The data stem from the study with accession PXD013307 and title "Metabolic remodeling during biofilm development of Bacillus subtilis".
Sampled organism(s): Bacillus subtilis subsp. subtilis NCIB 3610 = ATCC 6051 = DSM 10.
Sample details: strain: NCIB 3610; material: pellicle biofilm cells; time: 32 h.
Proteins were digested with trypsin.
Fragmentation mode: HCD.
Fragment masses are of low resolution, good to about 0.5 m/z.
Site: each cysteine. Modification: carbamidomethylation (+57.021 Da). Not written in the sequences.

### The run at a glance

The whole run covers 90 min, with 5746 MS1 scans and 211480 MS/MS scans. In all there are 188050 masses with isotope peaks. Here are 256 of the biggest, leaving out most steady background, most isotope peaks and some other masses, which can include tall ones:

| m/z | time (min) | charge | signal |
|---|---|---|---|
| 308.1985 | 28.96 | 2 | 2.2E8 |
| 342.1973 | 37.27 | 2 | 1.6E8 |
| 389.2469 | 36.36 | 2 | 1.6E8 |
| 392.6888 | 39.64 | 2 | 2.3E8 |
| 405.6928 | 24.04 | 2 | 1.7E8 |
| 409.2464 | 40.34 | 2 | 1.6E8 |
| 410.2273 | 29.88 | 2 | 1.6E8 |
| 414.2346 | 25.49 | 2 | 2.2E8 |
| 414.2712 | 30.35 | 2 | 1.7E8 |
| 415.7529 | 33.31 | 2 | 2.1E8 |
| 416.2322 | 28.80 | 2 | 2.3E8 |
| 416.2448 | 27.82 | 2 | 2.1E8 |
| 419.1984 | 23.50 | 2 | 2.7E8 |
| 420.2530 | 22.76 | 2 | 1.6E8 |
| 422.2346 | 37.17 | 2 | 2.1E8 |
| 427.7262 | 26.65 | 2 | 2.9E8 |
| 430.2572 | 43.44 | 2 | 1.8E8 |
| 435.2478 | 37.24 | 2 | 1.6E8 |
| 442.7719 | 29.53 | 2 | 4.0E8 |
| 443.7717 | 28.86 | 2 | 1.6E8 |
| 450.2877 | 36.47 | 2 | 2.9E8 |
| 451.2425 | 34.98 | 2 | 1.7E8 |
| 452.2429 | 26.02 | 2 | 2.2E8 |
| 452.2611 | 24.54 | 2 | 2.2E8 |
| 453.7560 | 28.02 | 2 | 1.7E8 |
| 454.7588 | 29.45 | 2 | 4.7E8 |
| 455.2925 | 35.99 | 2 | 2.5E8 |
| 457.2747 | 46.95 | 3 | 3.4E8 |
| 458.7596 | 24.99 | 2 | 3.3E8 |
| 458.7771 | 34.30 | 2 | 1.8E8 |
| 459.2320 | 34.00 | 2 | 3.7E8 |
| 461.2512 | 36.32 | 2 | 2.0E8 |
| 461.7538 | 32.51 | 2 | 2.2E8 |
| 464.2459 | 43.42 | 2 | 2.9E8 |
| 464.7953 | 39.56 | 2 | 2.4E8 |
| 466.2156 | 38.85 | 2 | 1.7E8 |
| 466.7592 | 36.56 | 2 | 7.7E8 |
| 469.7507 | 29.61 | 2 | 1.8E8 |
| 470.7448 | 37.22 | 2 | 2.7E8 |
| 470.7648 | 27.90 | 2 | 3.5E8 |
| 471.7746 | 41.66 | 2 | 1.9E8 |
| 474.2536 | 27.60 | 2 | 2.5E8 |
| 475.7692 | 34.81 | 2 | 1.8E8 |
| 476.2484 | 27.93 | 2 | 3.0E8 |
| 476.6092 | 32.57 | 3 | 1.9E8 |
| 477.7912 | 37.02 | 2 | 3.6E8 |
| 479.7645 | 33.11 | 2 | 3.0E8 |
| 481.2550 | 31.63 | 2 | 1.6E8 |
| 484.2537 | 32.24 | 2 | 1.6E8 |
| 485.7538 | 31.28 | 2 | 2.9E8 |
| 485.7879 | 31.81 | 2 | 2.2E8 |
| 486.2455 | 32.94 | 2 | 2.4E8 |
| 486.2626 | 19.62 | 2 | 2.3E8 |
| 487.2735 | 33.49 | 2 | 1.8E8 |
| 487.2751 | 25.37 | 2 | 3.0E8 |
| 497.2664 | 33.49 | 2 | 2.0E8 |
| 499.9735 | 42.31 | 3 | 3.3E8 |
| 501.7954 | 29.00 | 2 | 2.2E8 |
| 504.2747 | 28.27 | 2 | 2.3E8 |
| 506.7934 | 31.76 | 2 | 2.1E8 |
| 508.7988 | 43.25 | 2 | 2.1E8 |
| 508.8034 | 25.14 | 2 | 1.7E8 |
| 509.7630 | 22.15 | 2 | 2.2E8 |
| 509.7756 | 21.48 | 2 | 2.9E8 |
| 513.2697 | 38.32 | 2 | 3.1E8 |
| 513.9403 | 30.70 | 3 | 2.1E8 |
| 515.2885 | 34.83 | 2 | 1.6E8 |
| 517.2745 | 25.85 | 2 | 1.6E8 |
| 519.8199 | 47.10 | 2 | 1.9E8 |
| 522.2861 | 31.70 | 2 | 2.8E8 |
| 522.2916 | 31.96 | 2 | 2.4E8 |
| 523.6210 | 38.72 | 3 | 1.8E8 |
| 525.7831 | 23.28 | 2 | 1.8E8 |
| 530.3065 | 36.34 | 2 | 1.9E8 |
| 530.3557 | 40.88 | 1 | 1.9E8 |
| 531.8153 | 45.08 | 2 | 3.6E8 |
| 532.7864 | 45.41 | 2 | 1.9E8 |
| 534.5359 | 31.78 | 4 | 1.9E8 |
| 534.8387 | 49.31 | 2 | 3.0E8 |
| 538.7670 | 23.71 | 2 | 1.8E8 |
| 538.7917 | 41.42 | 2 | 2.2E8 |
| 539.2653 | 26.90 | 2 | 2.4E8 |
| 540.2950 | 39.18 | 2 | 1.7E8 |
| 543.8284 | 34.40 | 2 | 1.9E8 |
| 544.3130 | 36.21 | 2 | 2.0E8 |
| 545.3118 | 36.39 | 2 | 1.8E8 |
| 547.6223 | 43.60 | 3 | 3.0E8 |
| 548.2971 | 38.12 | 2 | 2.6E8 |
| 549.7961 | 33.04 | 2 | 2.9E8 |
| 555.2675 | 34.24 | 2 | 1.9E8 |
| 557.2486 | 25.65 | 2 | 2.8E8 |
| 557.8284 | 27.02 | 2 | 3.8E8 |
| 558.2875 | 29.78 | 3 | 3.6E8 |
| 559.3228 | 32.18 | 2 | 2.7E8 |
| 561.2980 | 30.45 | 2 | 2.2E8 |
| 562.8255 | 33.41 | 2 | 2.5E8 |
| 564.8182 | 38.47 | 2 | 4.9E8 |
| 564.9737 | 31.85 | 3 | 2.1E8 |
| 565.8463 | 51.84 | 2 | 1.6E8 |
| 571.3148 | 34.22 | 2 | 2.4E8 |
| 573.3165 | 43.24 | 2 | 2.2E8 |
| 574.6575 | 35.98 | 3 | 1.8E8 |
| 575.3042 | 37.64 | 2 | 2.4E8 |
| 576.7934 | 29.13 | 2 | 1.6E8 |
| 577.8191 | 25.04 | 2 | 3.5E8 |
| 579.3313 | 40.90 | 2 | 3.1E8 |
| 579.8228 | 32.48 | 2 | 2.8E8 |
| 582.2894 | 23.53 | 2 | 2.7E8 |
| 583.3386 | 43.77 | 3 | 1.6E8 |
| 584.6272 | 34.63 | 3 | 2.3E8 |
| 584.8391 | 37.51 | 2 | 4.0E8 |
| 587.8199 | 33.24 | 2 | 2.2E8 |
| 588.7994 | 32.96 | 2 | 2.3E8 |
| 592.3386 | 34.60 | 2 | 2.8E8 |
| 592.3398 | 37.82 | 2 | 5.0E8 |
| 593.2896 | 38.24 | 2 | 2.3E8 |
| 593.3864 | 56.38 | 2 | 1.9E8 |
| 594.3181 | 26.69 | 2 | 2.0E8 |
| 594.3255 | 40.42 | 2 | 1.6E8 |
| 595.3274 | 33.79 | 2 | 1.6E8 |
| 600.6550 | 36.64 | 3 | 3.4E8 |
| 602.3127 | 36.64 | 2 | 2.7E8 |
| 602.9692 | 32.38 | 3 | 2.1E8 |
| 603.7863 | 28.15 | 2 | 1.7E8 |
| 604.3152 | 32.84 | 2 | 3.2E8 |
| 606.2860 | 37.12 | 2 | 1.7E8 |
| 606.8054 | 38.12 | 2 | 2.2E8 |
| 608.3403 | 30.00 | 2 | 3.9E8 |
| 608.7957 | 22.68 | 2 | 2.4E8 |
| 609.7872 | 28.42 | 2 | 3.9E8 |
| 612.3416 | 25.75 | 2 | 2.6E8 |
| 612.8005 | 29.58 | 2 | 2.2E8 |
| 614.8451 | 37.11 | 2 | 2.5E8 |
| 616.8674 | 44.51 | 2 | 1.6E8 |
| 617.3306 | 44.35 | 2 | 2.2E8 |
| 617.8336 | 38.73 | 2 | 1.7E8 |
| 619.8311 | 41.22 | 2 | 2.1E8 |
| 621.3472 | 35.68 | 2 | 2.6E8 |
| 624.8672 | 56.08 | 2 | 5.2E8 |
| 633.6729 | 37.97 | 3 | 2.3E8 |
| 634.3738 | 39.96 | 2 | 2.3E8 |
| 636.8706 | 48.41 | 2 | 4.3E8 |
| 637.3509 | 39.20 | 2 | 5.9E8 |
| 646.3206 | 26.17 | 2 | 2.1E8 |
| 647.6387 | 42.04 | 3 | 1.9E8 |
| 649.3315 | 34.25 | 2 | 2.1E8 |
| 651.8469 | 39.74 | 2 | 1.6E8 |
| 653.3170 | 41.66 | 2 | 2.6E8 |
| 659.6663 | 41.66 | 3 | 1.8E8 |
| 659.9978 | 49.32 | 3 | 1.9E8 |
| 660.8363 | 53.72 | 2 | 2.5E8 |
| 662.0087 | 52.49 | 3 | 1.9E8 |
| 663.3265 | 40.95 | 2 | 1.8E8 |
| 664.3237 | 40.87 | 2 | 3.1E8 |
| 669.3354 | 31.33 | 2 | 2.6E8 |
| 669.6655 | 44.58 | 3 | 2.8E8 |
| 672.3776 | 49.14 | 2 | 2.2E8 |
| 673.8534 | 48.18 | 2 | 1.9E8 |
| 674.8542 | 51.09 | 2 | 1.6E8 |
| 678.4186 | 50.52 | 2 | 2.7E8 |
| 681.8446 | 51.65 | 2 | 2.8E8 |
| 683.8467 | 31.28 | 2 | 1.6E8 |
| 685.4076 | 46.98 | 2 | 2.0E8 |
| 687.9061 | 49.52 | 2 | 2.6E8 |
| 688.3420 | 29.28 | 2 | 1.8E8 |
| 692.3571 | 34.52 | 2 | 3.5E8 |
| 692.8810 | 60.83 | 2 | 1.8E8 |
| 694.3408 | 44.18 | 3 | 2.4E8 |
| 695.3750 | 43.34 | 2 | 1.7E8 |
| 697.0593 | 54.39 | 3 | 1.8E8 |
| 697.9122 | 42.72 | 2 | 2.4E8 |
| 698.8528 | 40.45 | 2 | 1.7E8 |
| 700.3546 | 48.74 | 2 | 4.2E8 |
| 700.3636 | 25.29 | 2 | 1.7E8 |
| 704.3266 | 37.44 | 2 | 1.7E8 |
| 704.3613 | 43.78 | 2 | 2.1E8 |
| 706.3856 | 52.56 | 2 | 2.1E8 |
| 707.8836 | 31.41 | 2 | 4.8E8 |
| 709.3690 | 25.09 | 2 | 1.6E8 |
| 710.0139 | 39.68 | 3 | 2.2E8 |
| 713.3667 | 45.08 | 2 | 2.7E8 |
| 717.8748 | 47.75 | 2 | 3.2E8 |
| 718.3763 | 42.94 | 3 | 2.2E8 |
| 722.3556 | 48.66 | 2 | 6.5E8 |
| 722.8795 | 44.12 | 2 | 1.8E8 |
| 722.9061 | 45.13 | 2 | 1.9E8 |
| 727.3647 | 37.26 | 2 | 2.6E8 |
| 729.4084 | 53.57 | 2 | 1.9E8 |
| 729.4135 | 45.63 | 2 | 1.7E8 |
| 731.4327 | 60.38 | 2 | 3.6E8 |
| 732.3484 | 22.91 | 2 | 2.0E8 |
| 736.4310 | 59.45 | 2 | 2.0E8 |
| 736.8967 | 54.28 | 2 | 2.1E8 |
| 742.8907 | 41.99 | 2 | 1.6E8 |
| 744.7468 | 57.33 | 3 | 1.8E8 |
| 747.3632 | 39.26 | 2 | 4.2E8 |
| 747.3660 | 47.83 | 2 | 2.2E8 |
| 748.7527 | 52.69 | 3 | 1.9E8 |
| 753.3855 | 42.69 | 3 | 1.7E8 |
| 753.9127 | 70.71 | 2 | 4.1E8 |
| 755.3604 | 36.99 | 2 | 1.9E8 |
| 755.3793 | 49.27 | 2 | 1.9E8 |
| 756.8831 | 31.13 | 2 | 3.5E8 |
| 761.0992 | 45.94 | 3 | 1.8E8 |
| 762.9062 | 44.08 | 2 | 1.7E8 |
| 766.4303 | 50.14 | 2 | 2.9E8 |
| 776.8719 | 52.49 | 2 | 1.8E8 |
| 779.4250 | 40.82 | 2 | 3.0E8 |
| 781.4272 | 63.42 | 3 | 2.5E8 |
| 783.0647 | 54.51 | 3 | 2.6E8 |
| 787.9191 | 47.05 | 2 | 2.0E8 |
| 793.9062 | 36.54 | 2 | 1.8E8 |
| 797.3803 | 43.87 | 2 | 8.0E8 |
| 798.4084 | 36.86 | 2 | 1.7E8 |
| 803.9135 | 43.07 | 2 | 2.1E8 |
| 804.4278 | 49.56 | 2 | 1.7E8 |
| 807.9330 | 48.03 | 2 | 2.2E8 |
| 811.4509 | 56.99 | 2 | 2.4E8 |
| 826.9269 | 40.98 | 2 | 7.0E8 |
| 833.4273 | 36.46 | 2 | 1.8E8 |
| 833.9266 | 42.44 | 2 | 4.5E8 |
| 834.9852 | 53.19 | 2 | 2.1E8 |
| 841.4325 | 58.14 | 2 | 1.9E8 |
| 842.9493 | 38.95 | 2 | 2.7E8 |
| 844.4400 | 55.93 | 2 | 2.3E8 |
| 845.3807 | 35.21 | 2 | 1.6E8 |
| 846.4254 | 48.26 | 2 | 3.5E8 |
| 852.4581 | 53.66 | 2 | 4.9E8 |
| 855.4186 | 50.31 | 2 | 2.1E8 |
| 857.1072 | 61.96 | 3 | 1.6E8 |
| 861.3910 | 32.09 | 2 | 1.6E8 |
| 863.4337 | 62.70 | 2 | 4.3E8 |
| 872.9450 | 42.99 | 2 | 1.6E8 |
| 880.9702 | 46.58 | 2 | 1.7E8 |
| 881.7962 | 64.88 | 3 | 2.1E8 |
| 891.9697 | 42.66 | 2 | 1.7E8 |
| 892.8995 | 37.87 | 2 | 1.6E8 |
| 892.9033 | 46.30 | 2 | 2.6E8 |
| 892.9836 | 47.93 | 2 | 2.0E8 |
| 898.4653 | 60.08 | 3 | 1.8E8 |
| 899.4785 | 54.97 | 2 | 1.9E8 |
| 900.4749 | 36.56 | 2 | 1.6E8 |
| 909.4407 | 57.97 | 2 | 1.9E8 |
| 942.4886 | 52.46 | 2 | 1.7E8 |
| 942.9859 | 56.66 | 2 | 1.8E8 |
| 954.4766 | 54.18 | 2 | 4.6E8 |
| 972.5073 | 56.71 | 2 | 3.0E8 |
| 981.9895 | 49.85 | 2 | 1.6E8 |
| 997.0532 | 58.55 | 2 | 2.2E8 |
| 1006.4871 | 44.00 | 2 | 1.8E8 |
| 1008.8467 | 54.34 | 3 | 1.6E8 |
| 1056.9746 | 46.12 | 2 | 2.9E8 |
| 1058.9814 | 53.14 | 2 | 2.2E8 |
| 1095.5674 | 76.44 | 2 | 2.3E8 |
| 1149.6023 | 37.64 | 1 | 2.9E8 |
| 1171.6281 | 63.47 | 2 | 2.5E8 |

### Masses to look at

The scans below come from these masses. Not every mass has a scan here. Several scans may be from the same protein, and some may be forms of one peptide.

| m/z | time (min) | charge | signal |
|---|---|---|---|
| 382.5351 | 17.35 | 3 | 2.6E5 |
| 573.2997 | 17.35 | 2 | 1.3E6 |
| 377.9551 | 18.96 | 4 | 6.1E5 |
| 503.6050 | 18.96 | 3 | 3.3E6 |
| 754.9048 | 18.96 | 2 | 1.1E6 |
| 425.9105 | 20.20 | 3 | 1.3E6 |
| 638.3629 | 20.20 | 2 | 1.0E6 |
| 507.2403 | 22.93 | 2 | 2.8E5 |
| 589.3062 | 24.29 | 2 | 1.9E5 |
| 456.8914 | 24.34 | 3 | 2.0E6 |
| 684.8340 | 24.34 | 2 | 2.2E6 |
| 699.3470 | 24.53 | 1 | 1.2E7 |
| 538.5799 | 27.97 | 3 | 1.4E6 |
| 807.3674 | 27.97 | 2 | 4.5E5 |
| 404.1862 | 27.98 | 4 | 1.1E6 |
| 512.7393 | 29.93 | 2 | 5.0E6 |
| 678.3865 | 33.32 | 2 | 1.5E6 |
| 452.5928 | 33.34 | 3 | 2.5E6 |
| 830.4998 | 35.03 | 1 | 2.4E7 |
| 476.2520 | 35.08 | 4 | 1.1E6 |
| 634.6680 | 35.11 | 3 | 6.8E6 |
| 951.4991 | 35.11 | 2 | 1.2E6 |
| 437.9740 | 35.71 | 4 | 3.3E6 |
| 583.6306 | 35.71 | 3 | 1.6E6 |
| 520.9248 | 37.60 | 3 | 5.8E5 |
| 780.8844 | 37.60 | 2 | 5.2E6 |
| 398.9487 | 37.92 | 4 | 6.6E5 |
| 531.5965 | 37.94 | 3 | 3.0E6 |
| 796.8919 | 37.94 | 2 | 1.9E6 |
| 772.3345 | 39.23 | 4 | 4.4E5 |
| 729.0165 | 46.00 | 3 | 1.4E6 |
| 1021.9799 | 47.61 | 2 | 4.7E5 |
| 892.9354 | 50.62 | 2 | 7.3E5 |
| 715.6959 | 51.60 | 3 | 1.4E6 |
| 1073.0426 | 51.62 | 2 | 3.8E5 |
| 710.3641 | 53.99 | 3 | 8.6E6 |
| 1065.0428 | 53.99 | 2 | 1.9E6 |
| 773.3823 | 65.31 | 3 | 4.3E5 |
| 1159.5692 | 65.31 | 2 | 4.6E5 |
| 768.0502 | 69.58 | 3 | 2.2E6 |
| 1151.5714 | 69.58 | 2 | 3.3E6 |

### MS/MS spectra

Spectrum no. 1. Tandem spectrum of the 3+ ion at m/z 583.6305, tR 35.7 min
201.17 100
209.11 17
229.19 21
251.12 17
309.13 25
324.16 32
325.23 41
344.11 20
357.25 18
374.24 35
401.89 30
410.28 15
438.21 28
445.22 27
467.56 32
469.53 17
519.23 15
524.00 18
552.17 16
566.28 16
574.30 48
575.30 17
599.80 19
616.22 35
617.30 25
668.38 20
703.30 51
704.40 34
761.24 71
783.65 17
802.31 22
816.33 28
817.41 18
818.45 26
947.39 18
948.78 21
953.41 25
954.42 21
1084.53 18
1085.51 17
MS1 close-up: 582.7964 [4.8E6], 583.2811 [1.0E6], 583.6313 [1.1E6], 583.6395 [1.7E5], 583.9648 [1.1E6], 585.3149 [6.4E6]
Annotated peaks: 374.24: y3, 445.22: y4, 574.30: y5, 703.30: y6, 816.33: y7, 947.39: y8, 1084.53: y9, 599.80: y10++, 469.53: y12+++, 761.24: y13++, 229.19: b2, 344.11: b3, 552.17: b5, 802.31: b7, 401.89: b7++, 467.56: b8++, 524.00: b9++, 357.25: y3-NH3, 201.17: a2, 575.30: y5 M+1
Proposed peptides:
* DLDAHLHMLEEAAKR	secure, 99%
From: Threonine--tRNA ligase 2 (thrZ, P18256)

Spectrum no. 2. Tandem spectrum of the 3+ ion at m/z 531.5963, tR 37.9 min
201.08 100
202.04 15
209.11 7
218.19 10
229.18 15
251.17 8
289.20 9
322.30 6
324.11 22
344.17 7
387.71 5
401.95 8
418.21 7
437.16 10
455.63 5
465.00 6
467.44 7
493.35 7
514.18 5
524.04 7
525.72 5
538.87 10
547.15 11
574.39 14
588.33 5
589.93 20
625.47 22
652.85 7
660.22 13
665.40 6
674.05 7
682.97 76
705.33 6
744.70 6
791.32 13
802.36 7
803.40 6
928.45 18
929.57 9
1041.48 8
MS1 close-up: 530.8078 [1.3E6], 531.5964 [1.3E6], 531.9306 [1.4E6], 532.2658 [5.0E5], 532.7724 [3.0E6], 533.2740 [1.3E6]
Relative to scan 1, the neutral mass is about 156.10 Da lighter. Shared peaks include scan 1's b2, b3, b7, b7++, b8++ and b9++. Moved by the same mass: that scan's y3 to 218.19 (y2 here), y4 to 289.20 (y3 here), y5 to 418.21 (y4 here), y6 to 547.15 (y5 here), y7 to 660.22 (y6 here).
Annotated peaks: 218.19: y2, 289.20: y3, 418.21: y4, 547.15: y5, 660.22: y6, 791.32: y7, 928.45: y8, 465.00: y8++, 1041.48: y9, 589.93: y10++, 625.47: y11++, 682.97: y12++, 229.18: b2, 344.17: b3, 665.40: b6, 802.36: b7, 401.95: b7++, 467.44: b8++, 524.04: b9++, 588.33: b10++, 652.85: b11++, 201.08: a2, 525.72: prec-H2O+++, 929.57: y8 M+1
Proposed peptides:
* DLDAHLHMLEEAAK	secure, 99%
From: Threonine--tRNA ligase 2 (thrZ, P18256)

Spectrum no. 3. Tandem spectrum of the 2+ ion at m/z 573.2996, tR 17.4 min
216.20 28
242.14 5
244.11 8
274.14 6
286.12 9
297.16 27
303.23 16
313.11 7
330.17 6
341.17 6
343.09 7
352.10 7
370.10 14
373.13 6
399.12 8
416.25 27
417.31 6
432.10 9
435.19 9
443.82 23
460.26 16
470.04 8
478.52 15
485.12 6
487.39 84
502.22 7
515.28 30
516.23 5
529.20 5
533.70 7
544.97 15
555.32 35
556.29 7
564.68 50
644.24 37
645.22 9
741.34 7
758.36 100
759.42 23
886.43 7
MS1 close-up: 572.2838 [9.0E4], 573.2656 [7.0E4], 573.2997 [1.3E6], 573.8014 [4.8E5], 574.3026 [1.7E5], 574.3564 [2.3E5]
Annotated peaks: 303.23: y2, 416.25: y3, 515.28: y4, 644.24: y5, 758.36: y6, 886.43: y7, 443.82: y7++, 487.39: y8++, 544.97: y9++, 502.22: b5, 286.12: y2-NH3, 399.12: y3-NH3, 741.34: y6-NH3, 242.14: b3-H2O, 370.10: b4-H2O, 485.12: b5-NH3, 564.68: prec-H2O++, 417.31: y3 M+1, 516.23: y4 M+1, 645.22: y5 M+1, 759.42: y6 M+1
Proposed peptides:
* GDSKNEVLQR	secure, 99%
From: Threonine--tRNA ligase 2 (thrZ, P18256)

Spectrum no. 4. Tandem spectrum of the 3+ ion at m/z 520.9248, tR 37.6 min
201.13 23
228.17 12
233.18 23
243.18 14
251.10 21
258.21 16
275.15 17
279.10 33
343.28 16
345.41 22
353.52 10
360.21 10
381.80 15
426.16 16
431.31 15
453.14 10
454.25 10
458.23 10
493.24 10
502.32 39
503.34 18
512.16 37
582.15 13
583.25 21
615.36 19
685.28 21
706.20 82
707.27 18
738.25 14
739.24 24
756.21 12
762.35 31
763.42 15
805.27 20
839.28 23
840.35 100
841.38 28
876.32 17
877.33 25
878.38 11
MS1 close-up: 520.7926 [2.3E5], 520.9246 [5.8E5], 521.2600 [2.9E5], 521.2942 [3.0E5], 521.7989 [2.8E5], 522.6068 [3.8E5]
Annotated peaks: 360.21: y3, 706.20: y5, 805.27: y6, 876.32: y7, 458.23: b5, 279.10: b6++, 685.28: b7, 343.28: b7++, 756.21: b8, 512.16: b10-H2O++, 502.32: y8++ or y4-H2O, 707.27: y5 M+1
Proposed peptides:
* LAESGVQAVWCNAR	probable, 90%
From: Uncharacterized N-acetyltransferase YitI (yitI, O06744)

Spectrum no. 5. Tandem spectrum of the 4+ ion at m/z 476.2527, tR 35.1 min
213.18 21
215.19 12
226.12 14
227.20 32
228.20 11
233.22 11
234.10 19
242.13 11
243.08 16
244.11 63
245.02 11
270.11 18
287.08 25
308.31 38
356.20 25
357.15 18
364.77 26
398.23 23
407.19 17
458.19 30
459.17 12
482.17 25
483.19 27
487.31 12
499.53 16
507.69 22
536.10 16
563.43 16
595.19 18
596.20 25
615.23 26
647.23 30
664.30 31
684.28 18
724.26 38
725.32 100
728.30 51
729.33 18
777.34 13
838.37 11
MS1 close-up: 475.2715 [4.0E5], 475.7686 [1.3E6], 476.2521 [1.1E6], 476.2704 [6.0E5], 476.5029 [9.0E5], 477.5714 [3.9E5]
Annotated peaks: 244.11: y2, 407.19: y3, 536.10: y4, 664.30: y5, 777.34: y6, 482.17: y8++, 487.31: b4, 615.23: b5, 308.31: b5++, 728.30: b6, 364.77: b6++, 563.43: b10++, 684.28: b12++, 226.12: y2-H2O, 647.23: y5-NH3, 499.53: b9++ or b13+++, 729.33: b6 M+1
Proposed peptides:
* HVHIQLPDGQIQEYPK	secure, 99%
From: Threonine--tRNA ligase 2 (thrZ, P18256)

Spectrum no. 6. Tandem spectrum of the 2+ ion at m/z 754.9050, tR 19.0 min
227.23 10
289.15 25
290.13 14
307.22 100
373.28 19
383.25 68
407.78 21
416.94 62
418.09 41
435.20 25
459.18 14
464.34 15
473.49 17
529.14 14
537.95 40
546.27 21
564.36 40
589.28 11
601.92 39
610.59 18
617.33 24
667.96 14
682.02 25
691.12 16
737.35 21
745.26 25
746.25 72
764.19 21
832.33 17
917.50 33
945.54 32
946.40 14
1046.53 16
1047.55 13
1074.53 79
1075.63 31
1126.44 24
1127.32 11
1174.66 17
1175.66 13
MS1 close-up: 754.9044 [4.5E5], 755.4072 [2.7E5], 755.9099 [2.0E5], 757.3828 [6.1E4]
Annotated peaks: 307.22: y2, 435.20: y3, 564.36: y4, 764.19: y6, 1126.44: y9, 227.23: b2, 383.25: b3, 617.33: b5, 745.26: b6, 373.28: b6++, 832.33: b7, 945.54: b8, 473.49: b8++, 1074.53: b9, 537.95: b9++, 601.92: b10++, 682.02: b11++, 289.15: y2-H2O, 546.27: y4-H2O, 589.28: a5, 1046.53: a9, 1174.66: a10, 416.94: b7++ or y3-H2O, 746.25: prec-H2O++, 946.40: b8 M+1, 1075.63: b9 M+1, 1127.32: y9 M+1
Proposed peptides:
* ILRPHQSIEQCK	secure, 99%
From: Uncharacterized N-acetyltransferase YitI (yitI, O06744)

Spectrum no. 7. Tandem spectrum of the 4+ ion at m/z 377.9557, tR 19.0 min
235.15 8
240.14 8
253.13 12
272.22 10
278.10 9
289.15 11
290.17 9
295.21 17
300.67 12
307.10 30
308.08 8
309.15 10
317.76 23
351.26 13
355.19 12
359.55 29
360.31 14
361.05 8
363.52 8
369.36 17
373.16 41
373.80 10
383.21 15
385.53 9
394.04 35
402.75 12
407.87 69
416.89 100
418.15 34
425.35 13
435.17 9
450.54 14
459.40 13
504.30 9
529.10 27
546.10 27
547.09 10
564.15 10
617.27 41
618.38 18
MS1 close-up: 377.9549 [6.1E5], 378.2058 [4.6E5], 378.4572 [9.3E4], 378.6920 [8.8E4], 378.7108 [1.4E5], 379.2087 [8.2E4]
The same neutral mass as scan 6, in a different charge state and at about the same time. The peaks in common include that scan's b3, b5, b6++, y2, y3 and y4.
Annotated peaks: 307.10: y2, 435.17: y3, 564.15: y4, 383.21: b3, 617.27: b5, 309.15: b5++, 373.16: b6++, 416.89: b7++, 407.87: b7-H2O++, 355.19: a3, 618.38: b5 M+1
Proposed peptides:
* ILRPHQSIEQCK	secure, 99%
From: Uncharacterized N-acetyltransferase YitI (yitI, O06744)

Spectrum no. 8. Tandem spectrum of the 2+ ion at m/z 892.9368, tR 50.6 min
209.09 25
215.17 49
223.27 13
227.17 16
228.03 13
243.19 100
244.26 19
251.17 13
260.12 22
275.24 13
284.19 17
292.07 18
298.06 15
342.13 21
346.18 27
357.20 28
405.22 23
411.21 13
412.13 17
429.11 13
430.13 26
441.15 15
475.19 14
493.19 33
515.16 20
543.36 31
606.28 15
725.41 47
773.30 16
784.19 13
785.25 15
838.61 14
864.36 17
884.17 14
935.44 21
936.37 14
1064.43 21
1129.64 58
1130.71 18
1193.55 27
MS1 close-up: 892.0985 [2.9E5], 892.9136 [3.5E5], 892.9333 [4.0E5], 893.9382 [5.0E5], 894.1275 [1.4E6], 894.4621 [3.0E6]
Annotated peaks: 275.24: y2, 346.18: y3, 493.19: y4, 606.28: y5, 864.36: y7, 935.44: y8, 1064.43: y9, 1193.55: y10, 243.19: b2, 342.13: b3, 429.11: b4, 475.19: y4-H2O, 411.21: b4-H2O, 412.13: b4-NH3, 215.17: a2, 884.17: prec-H2O++, 936.37: y8 M+1
Proposed peptides:
* IEVSYEEAEELFAQK	secure, 99%
From: Threonine--tRNA ligase 2 (thrZ, P18256)

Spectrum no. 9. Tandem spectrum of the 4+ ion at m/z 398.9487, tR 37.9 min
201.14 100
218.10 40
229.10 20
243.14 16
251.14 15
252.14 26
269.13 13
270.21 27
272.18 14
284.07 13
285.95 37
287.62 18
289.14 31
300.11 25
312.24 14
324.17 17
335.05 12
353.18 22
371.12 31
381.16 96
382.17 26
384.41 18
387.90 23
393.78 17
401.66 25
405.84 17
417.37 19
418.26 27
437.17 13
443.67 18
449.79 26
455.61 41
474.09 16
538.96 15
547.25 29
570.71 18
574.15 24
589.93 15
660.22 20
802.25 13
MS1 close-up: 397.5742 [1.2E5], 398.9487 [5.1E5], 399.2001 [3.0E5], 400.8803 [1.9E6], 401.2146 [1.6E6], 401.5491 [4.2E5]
The same neutral mass as scan 2, at another charge and at about the same time. The peaks in common include scan 2's b2, b7++, y2, y3, y4, y5, y6 and y10++.
Annotated peaks: 218.10: y2, 289.14: y3, 418.26: y4, 547.25: y5, 660.22: y6, 589.93: y10++, 455.61: y12+++, 229.10: b2, 401.66: b7++, 201.14: a2
Proposed peptides:
* DLDAHLHMLEEAAK	secure, 99%
From: Threonine--tRNA ligase 2 (thrZ, P18256)

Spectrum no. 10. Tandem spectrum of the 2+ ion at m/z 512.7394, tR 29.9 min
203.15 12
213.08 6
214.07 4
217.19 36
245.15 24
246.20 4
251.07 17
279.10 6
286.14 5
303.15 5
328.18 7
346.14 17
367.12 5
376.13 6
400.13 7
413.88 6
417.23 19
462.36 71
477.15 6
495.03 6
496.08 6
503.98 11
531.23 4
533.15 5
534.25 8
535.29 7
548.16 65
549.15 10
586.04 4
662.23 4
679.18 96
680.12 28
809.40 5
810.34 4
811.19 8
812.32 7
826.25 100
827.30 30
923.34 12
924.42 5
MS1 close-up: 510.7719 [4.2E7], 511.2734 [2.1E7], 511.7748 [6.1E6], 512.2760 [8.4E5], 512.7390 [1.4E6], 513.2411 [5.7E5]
Annotated peaks: 303.15: y2, 417.23: y3, 548.16: y4, 679.18: y5, 826.25: y6, 923.34: y7, 462.36: y7++, 346.14: b3, 477.15: b4, 286.14: y2-NH3, 400.13: y3-NH3, 531.23: y4-NH3, 662.23: y5-NH3, 328.18: b3-H2O, 503.98: prec-H2O++, 549.15: y4 M+1, 680.12: y5 M+1, 827.30: y6 M+1, 924.42: y7 M+1
Proposed peptides:
* TPFMMNQR	secure, 99%
From: Threonine--tRNA ligase 2 (thrZ, P18256)

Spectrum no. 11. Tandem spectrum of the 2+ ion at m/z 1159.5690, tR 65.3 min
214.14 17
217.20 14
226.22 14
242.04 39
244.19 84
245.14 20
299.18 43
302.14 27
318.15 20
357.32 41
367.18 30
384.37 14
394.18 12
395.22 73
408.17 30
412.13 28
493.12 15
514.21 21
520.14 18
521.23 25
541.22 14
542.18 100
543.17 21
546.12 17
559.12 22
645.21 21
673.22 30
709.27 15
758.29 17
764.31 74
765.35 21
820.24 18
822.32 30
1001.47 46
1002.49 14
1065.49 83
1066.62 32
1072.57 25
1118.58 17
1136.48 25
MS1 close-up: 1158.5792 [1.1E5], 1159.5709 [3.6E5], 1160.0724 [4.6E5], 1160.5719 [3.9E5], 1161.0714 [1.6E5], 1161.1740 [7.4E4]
Annotated peaks: 244.19: y2, 357.32: y3, 520.14: y4, 764.31: y6, 1065.49: y9, 1136.48: y10, 242.04: b2, 299.18: b3, 412.13: b4, 559.12: b5, 394.18: b4-H2O, 395.22: b4-NH3, 541.22: b5-H2O, 542.18: b5-NH3, 673.22: b6-NH3, 820.24: b7-NH3, 214.14: a2, 543.17: b5-NH3 M+1, 765.35: y6 M+1, 1066.62: y9 M+1
Proposed peptides:
* QLGLFMFSEEAPGM[Oxidation]PFYLPK	secure, 99%
From: Threonine--tRNA ligase 2 (thrZ, P18256)

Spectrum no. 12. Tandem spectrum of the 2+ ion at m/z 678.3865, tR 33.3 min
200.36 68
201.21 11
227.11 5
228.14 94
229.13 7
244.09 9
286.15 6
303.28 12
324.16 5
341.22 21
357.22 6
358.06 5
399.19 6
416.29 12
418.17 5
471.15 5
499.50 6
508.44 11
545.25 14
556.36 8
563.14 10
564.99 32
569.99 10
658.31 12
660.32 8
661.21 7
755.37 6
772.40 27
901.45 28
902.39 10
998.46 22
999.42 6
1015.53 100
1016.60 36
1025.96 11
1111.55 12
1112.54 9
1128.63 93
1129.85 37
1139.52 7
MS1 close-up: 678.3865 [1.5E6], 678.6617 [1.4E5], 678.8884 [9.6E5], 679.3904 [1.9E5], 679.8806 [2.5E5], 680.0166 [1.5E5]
Annotated peaks: 303.28: y2, 416.29: y3, 545.25: y4, 658.31: y5, 772.40: y6, 901.45: y7, 1015.53: y8, 508.44: y8++, 1128.63: y9, 564.99: y9++, 228.14: b2, 341.22: b3, 286.15: y2-NH3, 399.19: y3-NH3, 755.37: y6-NH3, 998.46: y8-NH3, 1111.55: y9-NH3, 324.16: b3-NH3, 902.39: y7 M+1, 999.42: y8-NH3 M+1, 1016.60: y8 M+1, 1112.54: y9-NH3 M+1
Proposed peptides:
* NIINENLEIKR	secure, 99%
From: Threonine--tRNA ligase 2 (thrZ, P18256)

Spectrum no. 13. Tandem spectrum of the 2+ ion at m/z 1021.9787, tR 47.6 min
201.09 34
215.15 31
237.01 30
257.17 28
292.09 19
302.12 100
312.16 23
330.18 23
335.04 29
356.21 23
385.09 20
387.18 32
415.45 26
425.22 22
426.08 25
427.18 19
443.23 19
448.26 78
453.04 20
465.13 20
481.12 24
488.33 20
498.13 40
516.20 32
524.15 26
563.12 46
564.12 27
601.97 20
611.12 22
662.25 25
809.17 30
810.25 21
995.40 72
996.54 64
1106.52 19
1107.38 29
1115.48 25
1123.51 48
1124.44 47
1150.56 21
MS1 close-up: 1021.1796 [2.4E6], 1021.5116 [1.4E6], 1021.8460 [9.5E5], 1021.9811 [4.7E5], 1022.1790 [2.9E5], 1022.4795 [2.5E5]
Annotated peaks: 335.04: y2, 448.26: y3, 563.12: y4, 662.25: y5, 809.17: y6, 995.40: y8, 1123.51: y9, 302.12: b3, 516.20: b5, 1106.52: y9-NH3, 611.12: b6-H2O, 387.18: a4, 488.33: a5, 498.13: b5-H2O or y8++
Proposed peptides:
* GEDITLYQQGEFVDLCR	secure, 99%
From: Threonine--tRNA ligase 2 (thrZ, P18256)

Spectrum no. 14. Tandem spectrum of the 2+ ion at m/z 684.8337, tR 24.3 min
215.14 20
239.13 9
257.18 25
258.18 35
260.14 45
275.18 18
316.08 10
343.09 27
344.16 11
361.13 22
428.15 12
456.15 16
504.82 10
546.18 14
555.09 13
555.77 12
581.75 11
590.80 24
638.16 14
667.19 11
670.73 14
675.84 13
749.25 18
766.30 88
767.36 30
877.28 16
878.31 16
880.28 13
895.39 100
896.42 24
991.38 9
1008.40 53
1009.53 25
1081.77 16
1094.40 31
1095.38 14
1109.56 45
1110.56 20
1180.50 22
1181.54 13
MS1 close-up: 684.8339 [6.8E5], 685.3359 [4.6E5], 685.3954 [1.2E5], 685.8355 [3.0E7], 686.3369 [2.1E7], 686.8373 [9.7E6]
Annotated peaks: 275.18: y2, 546.18: y4, 766.30: y6, 895.39: y7, 1008.40: y8, 504.82: y8++, 1109.56: y9, 555.77: y9++, 1180.50: y10, 590.80: y10++, 260.14: b3, 361.13: b4, 1094.40: b10, 257.18: y2-H2O, 343.09: b4-H2O, 456.15: b5-H2O, 675.84: prec-H2O++, 767.36: y6 M+1, 896.42: y7 M+1, 1009.53: y8 M+1, 1095.38: b10 M+1, 1110.56: y9 M+1, 1181.54: y10 M+1
Proposed peptides:
* GMATLEGYRDQK	secure, 99%
From: Uncharacterized N-acetyltransferase YitI (yitI, O06744)

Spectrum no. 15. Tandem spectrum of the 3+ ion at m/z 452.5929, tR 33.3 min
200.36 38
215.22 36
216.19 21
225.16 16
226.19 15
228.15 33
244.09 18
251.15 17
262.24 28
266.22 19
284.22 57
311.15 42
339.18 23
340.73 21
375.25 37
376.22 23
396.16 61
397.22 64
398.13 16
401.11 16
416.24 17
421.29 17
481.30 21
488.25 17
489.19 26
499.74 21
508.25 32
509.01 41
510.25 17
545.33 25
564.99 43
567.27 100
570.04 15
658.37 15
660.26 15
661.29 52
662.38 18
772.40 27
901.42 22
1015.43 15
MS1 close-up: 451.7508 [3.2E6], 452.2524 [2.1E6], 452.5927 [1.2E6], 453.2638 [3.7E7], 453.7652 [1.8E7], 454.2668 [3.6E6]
The same neutral mass as scan 12, in a different charge state and at about the same time. Shared peaks include scan 12's y3, y4, y5, y6, y7, y8, y8++ and y9++.
Annotated peaks: 416.24: y3, 545.33: y4, 658.37: y5, 772.40: y6, 901.42: y7, 1015.43: y8, 508.25: y8++, 339.18: y8+++, 564.99: y9++, 228.15: b2, 340.73: b6-H2O++, 397.22: b7-H2O++, 499.74: y8-NH3++ or y8-H2O++
Proposed peptides:
* NIINENLEIKR	secure, 99%
From: Threonine--tRNA ligase 2 (thrZ, P18256)

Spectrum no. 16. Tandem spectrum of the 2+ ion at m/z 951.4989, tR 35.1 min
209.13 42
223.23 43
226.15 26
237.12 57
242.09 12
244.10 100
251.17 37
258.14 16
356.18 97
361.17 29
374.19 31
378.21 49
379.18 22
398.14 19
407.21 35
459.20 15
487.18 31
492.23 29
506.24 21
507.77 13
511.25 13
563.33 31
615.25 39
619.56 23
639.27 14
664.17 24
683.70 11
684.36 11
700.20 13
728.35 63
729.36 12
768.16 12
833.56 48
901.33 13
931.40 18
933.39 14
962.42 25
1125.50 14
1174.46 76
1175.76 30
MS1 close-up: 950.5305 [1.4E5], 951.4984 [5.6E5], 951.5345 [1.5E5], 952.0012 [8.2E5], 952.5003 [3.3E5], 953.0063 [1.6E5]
Same neutral mass as scan 5, at another charge and at about the same time. The peaks in common include scan 5's b4, b5, b6, b10++, y2, y3 and y5.
Annotated peaks: 244.10: y2, 407.21: y3, 664.17: y5, 962.42: y8, 1174.46: y10, 833.56: y14++, 237.12: b2, 374.19: b3, 487.18: b4, 615.25: b5, 728.35: b6, 1125.50: b10, 563.33: b10++, 226.15: y2-H2O, 356.18: b3-H2O, 209.13: a2, 459.20: a4, 729.36: b6 M+1
Proposed peptides:
* HVHIQLPDGQIQEYPK	secure, 99%
From: Threonine--tRNA ligase 2 (thrZ, P18256)

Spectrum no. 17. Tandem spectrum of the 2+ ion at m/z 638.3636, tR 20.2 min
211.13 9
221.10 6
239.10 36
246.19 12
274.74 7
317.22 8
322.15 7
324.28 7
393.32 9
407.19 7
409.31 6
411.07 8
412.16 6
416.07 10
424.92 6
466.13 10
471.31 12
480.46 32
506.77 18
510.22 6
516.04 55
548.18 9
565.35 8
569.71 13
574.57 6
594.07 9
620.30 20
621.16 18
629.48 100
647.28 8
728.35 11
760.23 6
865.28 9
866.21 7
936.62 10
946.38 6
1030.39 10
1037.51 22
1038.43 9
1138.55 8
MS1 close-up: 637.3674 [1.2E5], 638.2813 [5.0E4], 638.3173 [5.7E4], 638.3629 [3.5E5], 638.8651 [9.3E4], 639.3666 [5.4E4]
Annotated peaks: 246.19: y2, 317.22: y3, 728.35: y7, 865.28: y8, 936.62: y9, 1037.51: y10, 1138.55: y11, 569.71: y11++, 239.10: b2, 411.07: b4, 548.18: b5, 647.28: b6, 324.28: b6++, 760.23: b7, 416.07: b8++, 480.46: b9++, 1030.39: b10, 565.35: b11++, 510.22: y10-H2O++, 221.10: b2-H2O, 322.15: b3-H2O, 211.13: a2, 516.04: y5 or b10++, 1038.43: y10 M+1
Proposed peptides:
* HTTAHVLAQAVK	secure, 99%
From: Threonine--tRNA ligase 2 (thrZ, P18256)

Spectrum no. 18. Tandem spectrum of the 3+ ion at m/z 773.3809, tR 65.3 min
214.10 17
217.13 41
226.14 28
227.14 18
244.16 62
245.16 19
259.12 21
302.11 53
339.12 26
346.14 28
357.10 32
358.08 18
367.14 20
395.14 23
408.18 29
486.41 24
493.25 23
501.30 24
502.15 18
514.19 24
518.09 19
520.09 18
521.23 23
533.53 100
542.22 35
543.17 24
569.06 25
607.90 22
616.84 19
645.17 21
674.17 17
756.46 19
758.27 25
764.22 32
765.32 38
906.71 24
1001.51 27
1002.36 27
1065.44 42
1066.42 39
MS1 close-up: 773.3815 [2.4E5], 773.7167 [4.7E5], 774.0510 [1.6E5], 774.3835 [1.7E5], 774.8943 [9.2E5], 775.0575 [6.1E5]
Same neutral mass as scan 11, in a different charge state and at about the same time. Shared peaks include that scan's y2, y3, y4, y6 and y9.
Annotated peaks: 244.16: y2, 357.10: y3, 520.09: y4, 764.22: y6, 1065.44: y9, 533.53: y9++, 569.06: y10++, 226.14: y2-H2O, 339.12: y3-H2O, 1001.51: y17-H2O++, 395.14: b4-NH3, 542.22: b5-NH3, 214.10: a2
Proposed peptides:
* QLGLFMFSEEAPGM[Oxidation]PFYLPK	probable, 90%
From: Threonine--tRNA ligase 2 (thrZ, P18256)

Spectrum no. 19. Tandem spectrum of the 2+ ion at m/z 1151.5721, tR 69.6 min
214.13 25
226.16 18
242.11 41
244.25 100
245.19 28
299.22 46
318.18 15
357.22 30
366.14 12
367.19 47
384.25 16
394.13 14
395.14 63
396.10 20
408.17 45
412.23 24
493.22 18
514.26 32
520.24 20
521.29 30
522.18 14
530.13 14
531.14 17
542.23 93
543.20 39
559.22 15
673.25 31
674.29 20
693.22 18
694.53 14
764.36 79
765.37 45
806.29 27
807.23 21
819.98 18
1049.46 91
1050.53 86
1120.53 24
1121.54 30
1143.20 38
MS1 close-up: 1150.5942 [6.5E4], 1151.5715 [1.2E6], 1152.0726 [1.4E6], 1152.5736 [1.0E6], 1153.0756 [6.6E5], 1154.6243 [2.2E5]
Compared with scan 18, this peptide measures about 15.99 Da lighter. Recurring here: that scan's y2, y3, y4 and y6. Shifted by that mass: scan 18's y9 to 1049.46.
Annotated peaks: 244.25: y2, 357.22: y3, 520.24: y4, 764.36: y6, 1049.46: y9, 1120.53: y10, 242.11: b2, 299.22: b3, 412.23: b4, 559.22: b5, 226.16: y2-H2O, 394.13: b4-H2O, 395.14: b4-NH3, 542.23: b5-NH3, 673.25: b6-NH3, 214.13: a2, 384.25: a4, 396.10: b4-NH3 M+1, 543.20: b5-NH3 M+1, 765.37: y6 M+1
Proposed peptides:
* QLGLFMFSEEAPGMPFYLPK	secure, 99%
From: Threonine--tRNA ligase 2 (thrZ, P18256)

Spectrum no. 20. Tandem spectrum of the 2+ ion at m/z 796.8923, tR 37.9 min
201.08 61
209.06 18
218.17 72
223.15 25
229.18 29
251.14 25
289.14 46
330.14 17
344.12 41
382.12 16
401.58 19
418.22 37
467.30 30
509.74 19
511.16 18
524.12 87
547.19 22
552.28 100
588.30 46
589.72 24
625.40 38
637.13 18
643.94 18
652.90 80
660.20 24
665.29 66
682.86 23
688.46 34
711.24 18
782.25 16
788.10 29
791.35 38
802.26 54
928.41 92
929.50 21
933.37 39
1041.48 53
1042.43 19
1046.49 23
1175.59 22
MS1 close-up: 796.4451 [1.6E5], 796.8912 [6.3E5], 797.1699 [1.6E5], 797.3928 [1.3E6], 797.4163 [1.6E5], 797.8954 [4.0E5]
Same neutral mass as scan 2, in a different charge state and at about the same time. The peaks in common include scan 2's y5, y6, y7, y8, y9, y10++, y11++ and y12++.
Annotated peaks: 218.17: y2, 289.14: y3, 418.22: y4, 547.19: y5, 660.20: y6, 791.35: y7, 928.41: y8, 1041.48: y9, 589.72: y10++, 625.40: y11++, 682.86: y12++, 229.18: b2, 344.12: b3, 552.28: b5, 665.29: b6, 802.26: b7, 401.58: b7++, 933.37: b8, 467.30: b8++, 1046.49: b9, 1175.59: b10, 588.30: b10++, 652.90: b11++, 688.46: b12++, 201.08: a2, 788.10: prec-H2O++, 929.50: y8 M+1, 1042.43: y9 M+1
Proposed peptides:
* DLDAHLHMLEEAAK	secure, 99%
From: Threonine--tRNA ligase 2 (thrZ, P18256)

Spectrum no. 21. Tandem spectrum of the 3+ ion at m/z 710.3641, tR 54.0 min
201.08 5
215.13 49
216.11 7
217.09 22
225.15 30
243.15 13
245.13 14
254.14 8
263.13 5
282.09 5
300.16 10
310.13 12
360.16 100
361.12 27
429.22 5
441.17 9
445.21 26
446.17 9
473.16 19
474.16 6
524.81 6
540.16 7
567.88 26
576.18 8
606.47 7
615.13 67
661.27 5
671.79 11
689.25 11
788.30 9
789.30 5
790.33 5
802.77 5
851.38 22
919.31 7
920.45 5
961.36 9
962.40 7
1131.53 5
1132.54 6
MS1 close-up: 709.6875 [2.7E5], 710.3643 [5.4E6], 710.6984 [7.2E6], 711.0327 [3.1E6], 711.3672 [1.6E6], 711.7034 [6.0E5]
Annotated peaks: 310.13: y2, 441.17: y3, 540.16: y4, 961.36: y8, 1131.53: y10, 615.13: y11++, 671.79: y12++, 851.38: y15++, 567.88: y15+++, 243.15: b2, 300.16: b3, 429.22: b4, 788.30: b7, 225.15: b2-H2O, 282.09: b3-H2O, 215.13: a2, 789.30: b7 M+1
Proposed peptides:
* ELGEPFDIPGIGNHIVMYK	secure, 99%
From: Uncharacterized N-acetyltransferase YitI (yitI, O06744)

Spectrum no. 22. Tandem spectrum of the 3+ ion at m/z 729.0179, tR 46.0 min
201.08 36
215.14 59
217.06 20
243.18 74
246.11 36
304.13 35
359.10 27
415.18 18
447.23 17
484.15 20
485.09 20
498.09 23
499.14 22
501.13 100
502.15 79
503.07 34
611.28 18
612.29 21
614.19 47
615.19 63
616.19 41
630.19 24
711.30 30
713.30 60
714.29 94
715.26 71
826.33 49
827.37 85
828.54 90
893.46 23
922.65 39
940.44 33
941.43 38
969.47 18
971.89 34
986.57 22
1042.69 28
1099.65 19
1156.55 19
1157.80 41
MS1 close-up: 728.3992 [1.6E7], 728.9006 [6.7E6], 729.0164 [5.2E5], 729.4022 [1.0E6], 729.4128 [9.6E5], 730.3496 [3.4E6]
Annotated peaks: 304.13: y2, 893.46: y7, 447.23: y7++, 922.65: y15++, 971.89: y16++, 243.18: b2, 941.43: b16++, 711.30: b12-H2O++, 215.14: a2
Proposed peptides:
* IEVSYEEAEELFAQKDER	uncertain, 60%
* something unlisted	uncertain, 40%
From: Threonine--tRNA ligase 2 (thrZ, P18256), if the peptide is right

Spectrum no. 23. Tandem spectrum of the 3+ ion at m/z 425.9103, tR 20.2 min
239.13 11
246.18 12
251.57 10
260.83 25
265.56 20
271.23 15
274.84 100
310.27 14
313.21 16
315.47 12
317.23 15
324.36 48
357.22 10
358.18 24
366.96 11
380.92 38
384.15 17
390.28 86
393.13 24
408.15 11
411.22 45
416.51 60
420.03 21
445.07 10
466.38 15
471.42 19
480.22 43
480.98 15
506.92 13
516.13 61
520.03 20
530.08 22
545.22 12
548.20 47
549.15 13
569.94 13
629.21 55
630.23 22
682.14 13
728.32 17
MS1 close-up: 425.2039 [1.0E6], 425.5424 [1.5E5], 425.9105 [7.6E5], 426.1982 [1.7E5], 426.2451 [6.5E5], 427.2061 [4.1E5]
Same neutral mass as scan 17, in a different charge state and at about the same time. Recurring here: that scan's b5, b6++, b8++, b9++, y2, y3, y7 and y11++.
Annotated peaks: 246.18: y2, 317.23: y3, 445.07: y4, 516.13: y5, 629.21: y6, 728.32: y7, 569.94: y11++, 239.13: b2, 411.22: b4, 548.20: b5, 274.84: b5++, 324.36: b6++, 380.92: b7++, 416.51: b8++, 480.22: b9++, 393.13: b4-H2O, 530.08: b5-H2O, 420.03: prec-H2O+++, 549.15: b5 M+1, 630.23: y6 M+1
Proposed peptides:
* HTTAHVLAQAVK	secure, 99%
From: Threonine--tRNA ligase 2 (thrZ, P18256)

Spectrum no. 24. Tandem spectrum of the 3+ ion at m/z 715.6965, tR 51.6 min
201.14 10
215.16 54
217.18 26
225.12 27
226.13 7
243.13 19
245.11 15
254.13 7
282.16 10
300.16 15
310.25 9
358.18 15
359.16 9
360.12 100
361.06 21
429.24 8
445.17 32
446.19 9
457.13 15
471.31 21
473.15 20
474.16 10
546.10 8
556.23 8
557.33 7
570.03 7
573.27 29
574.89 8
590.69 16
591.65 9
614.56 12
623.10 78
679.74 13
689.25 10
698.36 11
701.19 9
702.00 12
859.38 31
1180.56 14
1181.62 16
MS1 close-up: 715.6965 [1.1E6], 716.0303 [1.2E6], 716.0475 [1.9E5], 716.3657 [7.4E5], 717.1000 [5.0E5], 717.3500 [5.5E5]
Relative to scan 21, the neutral mass is about 16.00 Da heavier. Shared peaks include scan 21's b2, b3, b4 and y2. Moved by the same mass, divided by the ion's charge: scan 21's y3 to 457.13, y4 to 556.23, y11++ to 623.10, y12++ to 679.74, y15++ to 859.38.
Annotated peaks: 310.25: y2, 457.13: y3, 556.23: y4, 546.10: y9++, 623.10: y11++, 679.74: y12++, 859.38: y15++, 573.27: y15+++, 243.13: b2, 300.16: b3, 429.24: b4, 225.12: b2-H2O, 282.16: b3-H2O, 215.16: a2
Proposed peptides:
* ELGEPFDIPGIGNHIVM[Oxidation]YK	secure, 99%
From: Uncharacterized N-acetyltransferase YitI (yitI, O06744)

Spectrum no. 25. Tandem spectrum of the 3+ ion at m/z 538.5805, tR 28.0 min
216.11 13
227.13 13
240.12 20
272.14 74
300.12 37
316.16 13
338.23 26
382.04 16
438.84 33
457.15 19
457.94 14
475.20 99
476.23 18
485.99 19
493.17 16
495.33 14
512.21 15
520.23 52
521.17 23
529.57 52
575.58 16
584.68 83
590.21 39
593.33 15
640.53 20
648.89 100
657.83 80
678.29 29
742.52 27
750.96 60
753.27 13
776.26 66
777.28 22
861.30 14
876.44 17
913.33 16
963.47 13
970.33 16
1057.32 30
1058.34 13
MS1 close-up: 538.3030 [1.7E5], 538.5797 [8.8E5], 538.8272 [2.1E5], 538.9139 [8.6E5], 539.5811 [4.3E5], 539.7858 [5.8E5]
Annotated peaks: 338.23: y2, 475.20: y3, 590.21: y4, 776.26: y5, 913.33: y6, 970.33: y7, 485.99: y7++, 1057.32: y8, 529.57: y8++, 593.33: y9++, 657.83: y10++, 438.84: y10+++, 750.96: y11++, 300.12: b2, 648.89: y10-H2O++, 272.14: a2, 457.15: y6++ or y3-H2O, 476.23: y3 M+1, 777.28: y5 M+1, 1058.34: y8 M+1
Proposed peptides:
* LWEQSGHWDHYR	secure, 99%
From: Threonine--tRNA ligase 2 (thrZ, P18256)

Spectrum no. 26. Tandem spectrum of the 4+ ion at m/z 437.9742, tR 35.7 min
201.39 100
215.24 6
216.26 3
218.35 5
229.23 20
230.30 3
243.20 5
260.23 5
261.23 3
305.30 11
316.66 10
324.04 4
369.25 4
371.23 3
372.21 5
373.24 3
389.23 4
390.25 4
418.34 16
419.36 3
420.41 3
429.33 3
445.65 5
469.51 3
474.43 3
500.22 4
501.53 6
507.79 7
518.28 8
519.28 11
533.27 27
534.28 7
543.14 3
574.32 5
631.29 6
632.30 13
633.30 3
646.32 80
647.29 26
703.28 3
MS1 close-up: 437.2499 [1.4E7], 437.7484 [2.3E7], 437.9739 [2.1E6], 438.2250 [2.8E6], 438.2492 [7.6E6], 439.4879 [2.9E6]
Annotated peaks: 574.32: y5, 474.43: y8++, 316.66: y8+++, 229.23: b2, 201.39: a2
Proposed peptides:
* DLDAHLHMLEEAAKR	secure, 99%
From: Threonine--tRNA ligase 2 (thrZ, P18256)

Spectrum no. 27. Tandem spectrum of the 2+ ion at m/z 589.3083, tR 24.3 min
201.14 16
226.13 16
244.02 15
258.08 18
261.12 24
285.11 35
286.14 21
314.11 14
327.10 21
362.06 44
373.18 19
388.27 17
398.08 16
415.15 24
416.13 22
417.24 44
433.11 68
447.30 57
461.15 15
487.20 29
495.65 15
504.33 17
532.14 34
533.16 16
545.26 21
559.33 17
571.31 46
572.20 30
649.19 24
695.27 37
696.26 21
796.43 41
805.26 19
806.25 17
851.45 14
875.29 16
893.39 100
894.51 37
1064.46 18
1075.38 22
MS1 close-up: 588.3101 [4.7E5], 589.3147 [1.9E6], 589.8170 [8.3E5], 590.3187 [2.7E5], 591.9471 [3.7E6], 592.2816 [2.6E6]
Annotated peaks: 388.27: y3, 649.19: y6, 201.14: b2, 258.08: y2-NH3, 545.26: y5-NH3, 398.08: b5-H2O, 244.02: a3
Proposed peptides:
* EAAGSISSSLQK	probable, 90%
From: Threonine--tRNA ligase 2 (thrZ, P18256)

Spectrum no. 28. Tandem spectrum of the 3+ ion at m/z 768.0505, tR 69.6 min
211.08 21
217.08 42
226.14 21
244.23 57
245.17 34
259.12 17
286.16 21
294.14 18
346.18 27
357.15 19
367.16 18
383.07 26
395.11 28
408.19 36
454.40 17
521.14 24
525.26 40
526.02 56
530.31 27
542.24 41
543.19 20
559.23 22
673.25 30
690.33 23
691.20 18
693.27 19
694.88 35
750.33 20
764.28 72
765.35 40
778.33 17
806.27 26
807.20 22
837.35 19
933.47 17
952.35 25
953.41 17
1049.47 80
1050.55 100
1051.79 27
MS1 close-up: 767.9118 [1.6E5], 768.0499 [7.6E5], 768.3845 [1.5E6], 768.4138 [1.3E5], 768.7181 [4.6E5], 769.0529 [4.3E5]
Same neutral mass as scan 19, at another charge and at about the same time. Recurring here: that scan's b5, y2, y3, y6 and y9.
Annotated peaks: 244.23: y2, 357.15: y3, 764.28: y6, 952.35: y8, 1049.47: y9, 525.26: y9++, 559.23: b5, 690.33: b6, 837.35: b7, 226.14: y2-H2O, 395.11: b4-NH3, 542.24: b5-NH3, 673.25: b6-NH3, 765.35: y6 M+1, 953.41: y8 M+1
Proposed peptides:
* QLGLFMFSEEAPGMPFYLPK	probable, 90%
From: Threonine--tRNA ligase 2 (thrZ, P18256)

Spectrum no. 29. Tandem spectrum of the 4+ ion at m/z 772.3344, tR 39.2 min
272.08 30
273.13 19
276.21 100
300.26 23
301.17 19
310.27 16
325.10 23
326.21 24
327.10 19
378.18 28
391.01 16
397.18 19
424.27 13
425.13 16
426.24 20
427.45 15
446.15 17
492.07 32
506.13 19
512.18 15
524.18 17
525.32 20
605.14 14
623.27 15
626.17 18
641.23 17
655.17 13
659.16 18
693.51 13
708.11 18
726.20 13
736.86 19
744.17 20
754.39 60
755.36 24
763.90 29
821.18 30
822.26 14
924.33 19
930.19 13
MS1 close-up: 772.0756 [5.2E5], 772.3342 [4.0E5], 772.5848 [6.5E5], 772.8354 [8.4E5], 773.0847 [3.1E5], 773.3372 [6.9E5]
Annotated peaks: 276.21: y2, 391.01: y3, 506.13: y4, 605.14: y5, 821.18: y7, 300.26: b2, 272.08: a2, 822.26: y7 M+1
Proposed peptides:
* LWEQSGHWDHYRDNMYFSEVDDTR	probable, 90%
From: Threonine--tRNA ligase 2 (thrZ, P18256)

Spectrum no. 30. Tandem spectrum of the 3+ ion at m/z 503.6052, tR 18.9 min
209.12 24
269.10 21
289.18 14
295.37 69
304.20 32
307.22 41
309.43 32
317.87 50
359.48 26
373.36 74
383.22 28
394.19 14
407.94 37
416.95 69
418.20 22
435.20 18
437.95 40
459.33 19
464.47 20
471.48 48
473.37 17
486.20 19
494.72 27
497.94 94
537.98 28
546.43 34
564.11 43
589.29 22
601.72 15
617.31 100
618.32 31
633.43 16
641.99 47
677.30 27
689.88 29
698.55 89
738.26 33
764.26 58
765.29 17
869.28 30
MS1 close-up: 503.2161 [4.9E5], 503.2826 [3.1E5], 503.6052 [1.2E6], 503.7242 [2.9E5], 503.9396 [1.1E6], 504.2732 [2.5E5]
The same neutral mass as scan 7, at another charge and at about the same time. Shared peaks include scan 7's b3, b5, b5++, b6++, b7++, y2, y3 and y4.
Annotated peaks: 307.22: y2, 435.20: y3, 564.11: y4, 677.30: y5, 764.26: y6, 641.99: y10++, 698.55: y11++, 383.22: b3, 617.31: b5, 309.43: b5++, 373.36: b6++, 416.95: b7++, 473.37: b8++, 537.98: b9++, 601.72: b10++, 418.20: y3-NH3, 209.12: b2-H2O, 589.29: a5, 497.94: prec-H2O+++, 618.32: b5 M+1, 765.29: y6 M+1
Proposed peptides:
* ILRPHQSIEQCK	secure, 99%
From: Uncharacterized N-acetyltransferase YitI (yitI, O06744)

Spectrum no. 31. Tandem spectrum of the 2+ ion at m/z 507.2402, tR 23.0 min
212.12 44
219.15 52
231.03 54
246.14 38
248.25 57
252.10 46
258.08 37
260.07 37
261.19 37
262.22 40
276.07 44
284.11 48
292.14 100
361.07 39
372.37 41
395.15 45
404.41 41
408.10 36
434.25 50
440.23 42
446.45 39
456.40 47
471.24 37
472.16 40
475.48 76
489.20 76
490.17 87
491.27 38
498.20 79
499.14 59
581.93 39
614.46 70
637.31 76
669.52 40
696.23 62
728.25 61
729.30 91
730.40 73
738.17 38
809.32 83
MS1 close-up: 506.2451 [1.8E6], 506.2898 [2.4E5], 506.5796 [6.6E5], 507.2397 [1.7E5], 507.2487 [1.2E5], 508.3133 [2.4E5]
Annotated peaks: 395.15: y3, 637.31: y5, 809.32: y7, 276.07: b3, 490.17: b5, 258.08: b3-H2O, 498.20: prec-H2O++, 491.27: b5 M+1
Proposed peptides:
* GM[Oxidation]ATLEGYR	secure, 99%
From: Uncharacterized N-acetyltransferase YitI (yitI, O06744)

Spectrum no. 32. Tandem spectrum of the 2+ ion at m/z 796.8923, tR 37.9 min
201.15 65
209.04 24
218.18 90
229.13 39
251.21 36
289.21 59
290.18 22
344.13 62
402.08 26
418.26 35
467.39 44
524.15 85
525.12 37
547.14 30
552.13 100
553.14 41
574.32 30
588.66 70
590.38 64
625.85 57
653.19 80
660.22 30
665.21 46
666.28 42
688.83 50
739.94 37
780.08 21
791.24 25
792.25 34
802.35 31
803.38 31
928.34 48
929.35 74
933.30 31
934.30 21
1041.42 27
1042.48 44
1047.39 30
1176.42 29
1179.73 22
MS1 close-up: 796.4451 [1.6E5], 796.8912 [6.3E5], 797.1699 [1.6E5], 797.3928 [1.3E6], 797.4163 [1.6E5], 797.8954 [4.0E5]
Same precursor as scan 20 and at about the same time. Recurring here: scan 20's y2, y3, y4, y5, y6, y7, y8 and y9.
Annotated peaks: 218.18: y2, 289.21: y3, 418.26: y4, 547.14: y5, 660.22: y6, 791.24: y7, 928.34: y8, 1041.42: y9, 229.13: b2, 344.13: b3, 552.13: b5, 665.21: b6, 802.35: b7, 933.30: b8, 467.39: b8++, 201.15: a2, 553.14: b5 M+1, 934.30: b8 M+1
Proposed peptides:
* DLDAHLHMLEEAAK	secure, 99%
From: Threonine--tRNA ligase 2 (thrZ, P18256)

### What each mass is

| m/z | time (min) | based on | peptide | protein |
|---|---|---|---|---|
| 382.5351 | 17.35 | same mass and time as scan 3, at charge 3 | GDSKNEVLQR | thrZ |
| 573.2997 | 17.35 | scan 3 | GDSKNEVLQR | thrZ |
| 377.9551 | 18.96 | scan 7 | ILRPHQSIEQCK | yitI |
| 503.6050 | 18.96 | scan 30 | ILRPHQSIEQCK | yitI |
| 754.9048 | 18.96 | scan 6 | ILRPHQSIEQCK | yitI |
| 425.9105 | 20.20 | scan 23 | HTTAHVLAQAVK | thrZ |
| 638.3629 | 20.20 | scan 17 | HTTAHVLAQAVK | thrZ |
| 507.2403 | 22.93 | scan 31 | GM[Oxidation]ATLEGYR | yitI |
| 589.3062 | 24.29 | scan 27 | EAAGSISSSLQK | thrZ |
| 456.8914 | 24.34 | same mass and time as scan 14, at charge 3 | GMATLEGYRDQK | yitI |
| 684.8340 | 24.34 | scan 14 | GMATLEGYRDQK | yitI |
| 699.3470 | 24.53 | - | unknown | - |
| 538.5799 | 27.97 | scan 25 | LWEQSGHWDHYR | thrZ |
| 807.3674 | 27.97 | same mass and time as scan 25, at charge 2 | LWEQSGHWDHYR | thrZ |
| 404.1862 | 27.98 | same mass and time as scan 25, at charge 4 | LWEQSGHWDHYR | thrZ |
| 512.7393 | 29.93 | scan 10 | TPFMMNQR | thrZ |
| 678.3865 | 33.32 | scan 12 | NIINENLEIKR | thrZ |
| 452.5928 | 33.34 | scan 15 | NIINENLEIKR | thrZ |
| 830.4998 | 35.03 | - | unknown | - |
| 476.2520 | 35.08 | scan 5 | HVHIQLPDGQIQEYPK | thrZ |
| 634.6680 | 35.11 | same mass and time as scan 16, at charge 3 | HVHIQLPDGQIQEYPK | thrZ |
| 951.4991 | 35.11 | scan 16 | HVHIQLPDGQIQEYPK | thrZ |
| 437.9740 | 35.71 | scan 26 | DLDAHLHMLEEAAKR | thrZ |
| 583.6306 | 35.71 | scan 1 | DLDAHLHMLEEAAKR | thrZ |
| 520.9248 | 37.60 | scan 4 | LAESGVQAVWCNAR | yitI |
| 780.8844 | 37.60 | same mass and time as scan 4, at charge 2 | LAESGVQAVWCNAR | yitI |
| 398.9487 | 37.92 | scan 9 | DLDAHLHMLEEAAK | thrZ |
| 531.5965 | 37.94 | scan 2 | DLDAHLHMLEEAAK | thrZ |
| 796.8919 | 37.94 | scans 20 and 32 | DLDAHLHMLEEAAK | thrZ |
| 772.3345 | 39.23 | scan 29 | LWEQSGHWDHYRDNMYFSEVDDTR | thrZ |
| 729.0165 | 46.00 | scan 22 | IEVSYEEAEELFAQKDER (uncertain) | thrZ, if the peptide is right |
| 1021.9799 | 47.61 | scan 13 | GEDITLYQQGEFVDLCR | thrZ |
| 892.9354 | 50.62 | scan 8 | IEVSYEEAEELFAQK | thrZ |
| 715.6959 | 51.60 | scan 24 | ELGEPFDIPGIGNHIVM[Oxidation]YK | yitI |
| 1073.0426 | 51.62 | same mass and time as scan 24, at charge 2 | ELGEPFDIPGIGNHIVM[Oxidation]YK | yitI |
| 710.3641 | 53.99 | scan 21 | ELGEPFDIPGIGNHIVMYK | yitI |
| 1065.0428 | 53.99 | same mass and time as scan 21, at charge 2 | ELGEPFDIPGIGNHIVMYK | yitI |
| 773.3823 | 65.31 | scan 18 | QLGLFMFSEEAPGM[Oxidation]PFYLPK | thrZ |
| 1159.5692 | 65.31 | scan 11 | QLGLFMFSEEAPGM[Oxidation]PFYLPK | thrZ |
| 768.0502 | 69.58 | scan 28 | QLGLFMFSEEAPGMPFYLPK | thrZ |
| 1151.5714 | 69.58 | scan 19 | QLGLFMFSEEAPGMPFYLPK | thrZ |

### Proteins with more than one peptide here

- Scans 1, 2, 3, 5, 8, 9, 10, 11, 12, 13, 15, 16, 17, 18, 19, 20, 23, 25, 26, 27, 28, 29 and 32: 13 peptides of Threonine--tRNA ligase 2 (thrZ, P18256). These scans cover residues 4-19, 25-36, 76-87, 129-154, 169-185, 210-219, 230-244, 252-271 and 297-328 of its 638 residues. Scan 22 may belong here too.
- Scans 4, 6, 7, 14, 21, 24, 30 and 31: 5 peptides of Uncharacterized N-acetyltransferase YitI (yitI, O06744). These scans cover residues 19-30, 74-85, 98-111 and 125-143 of its 149 residues.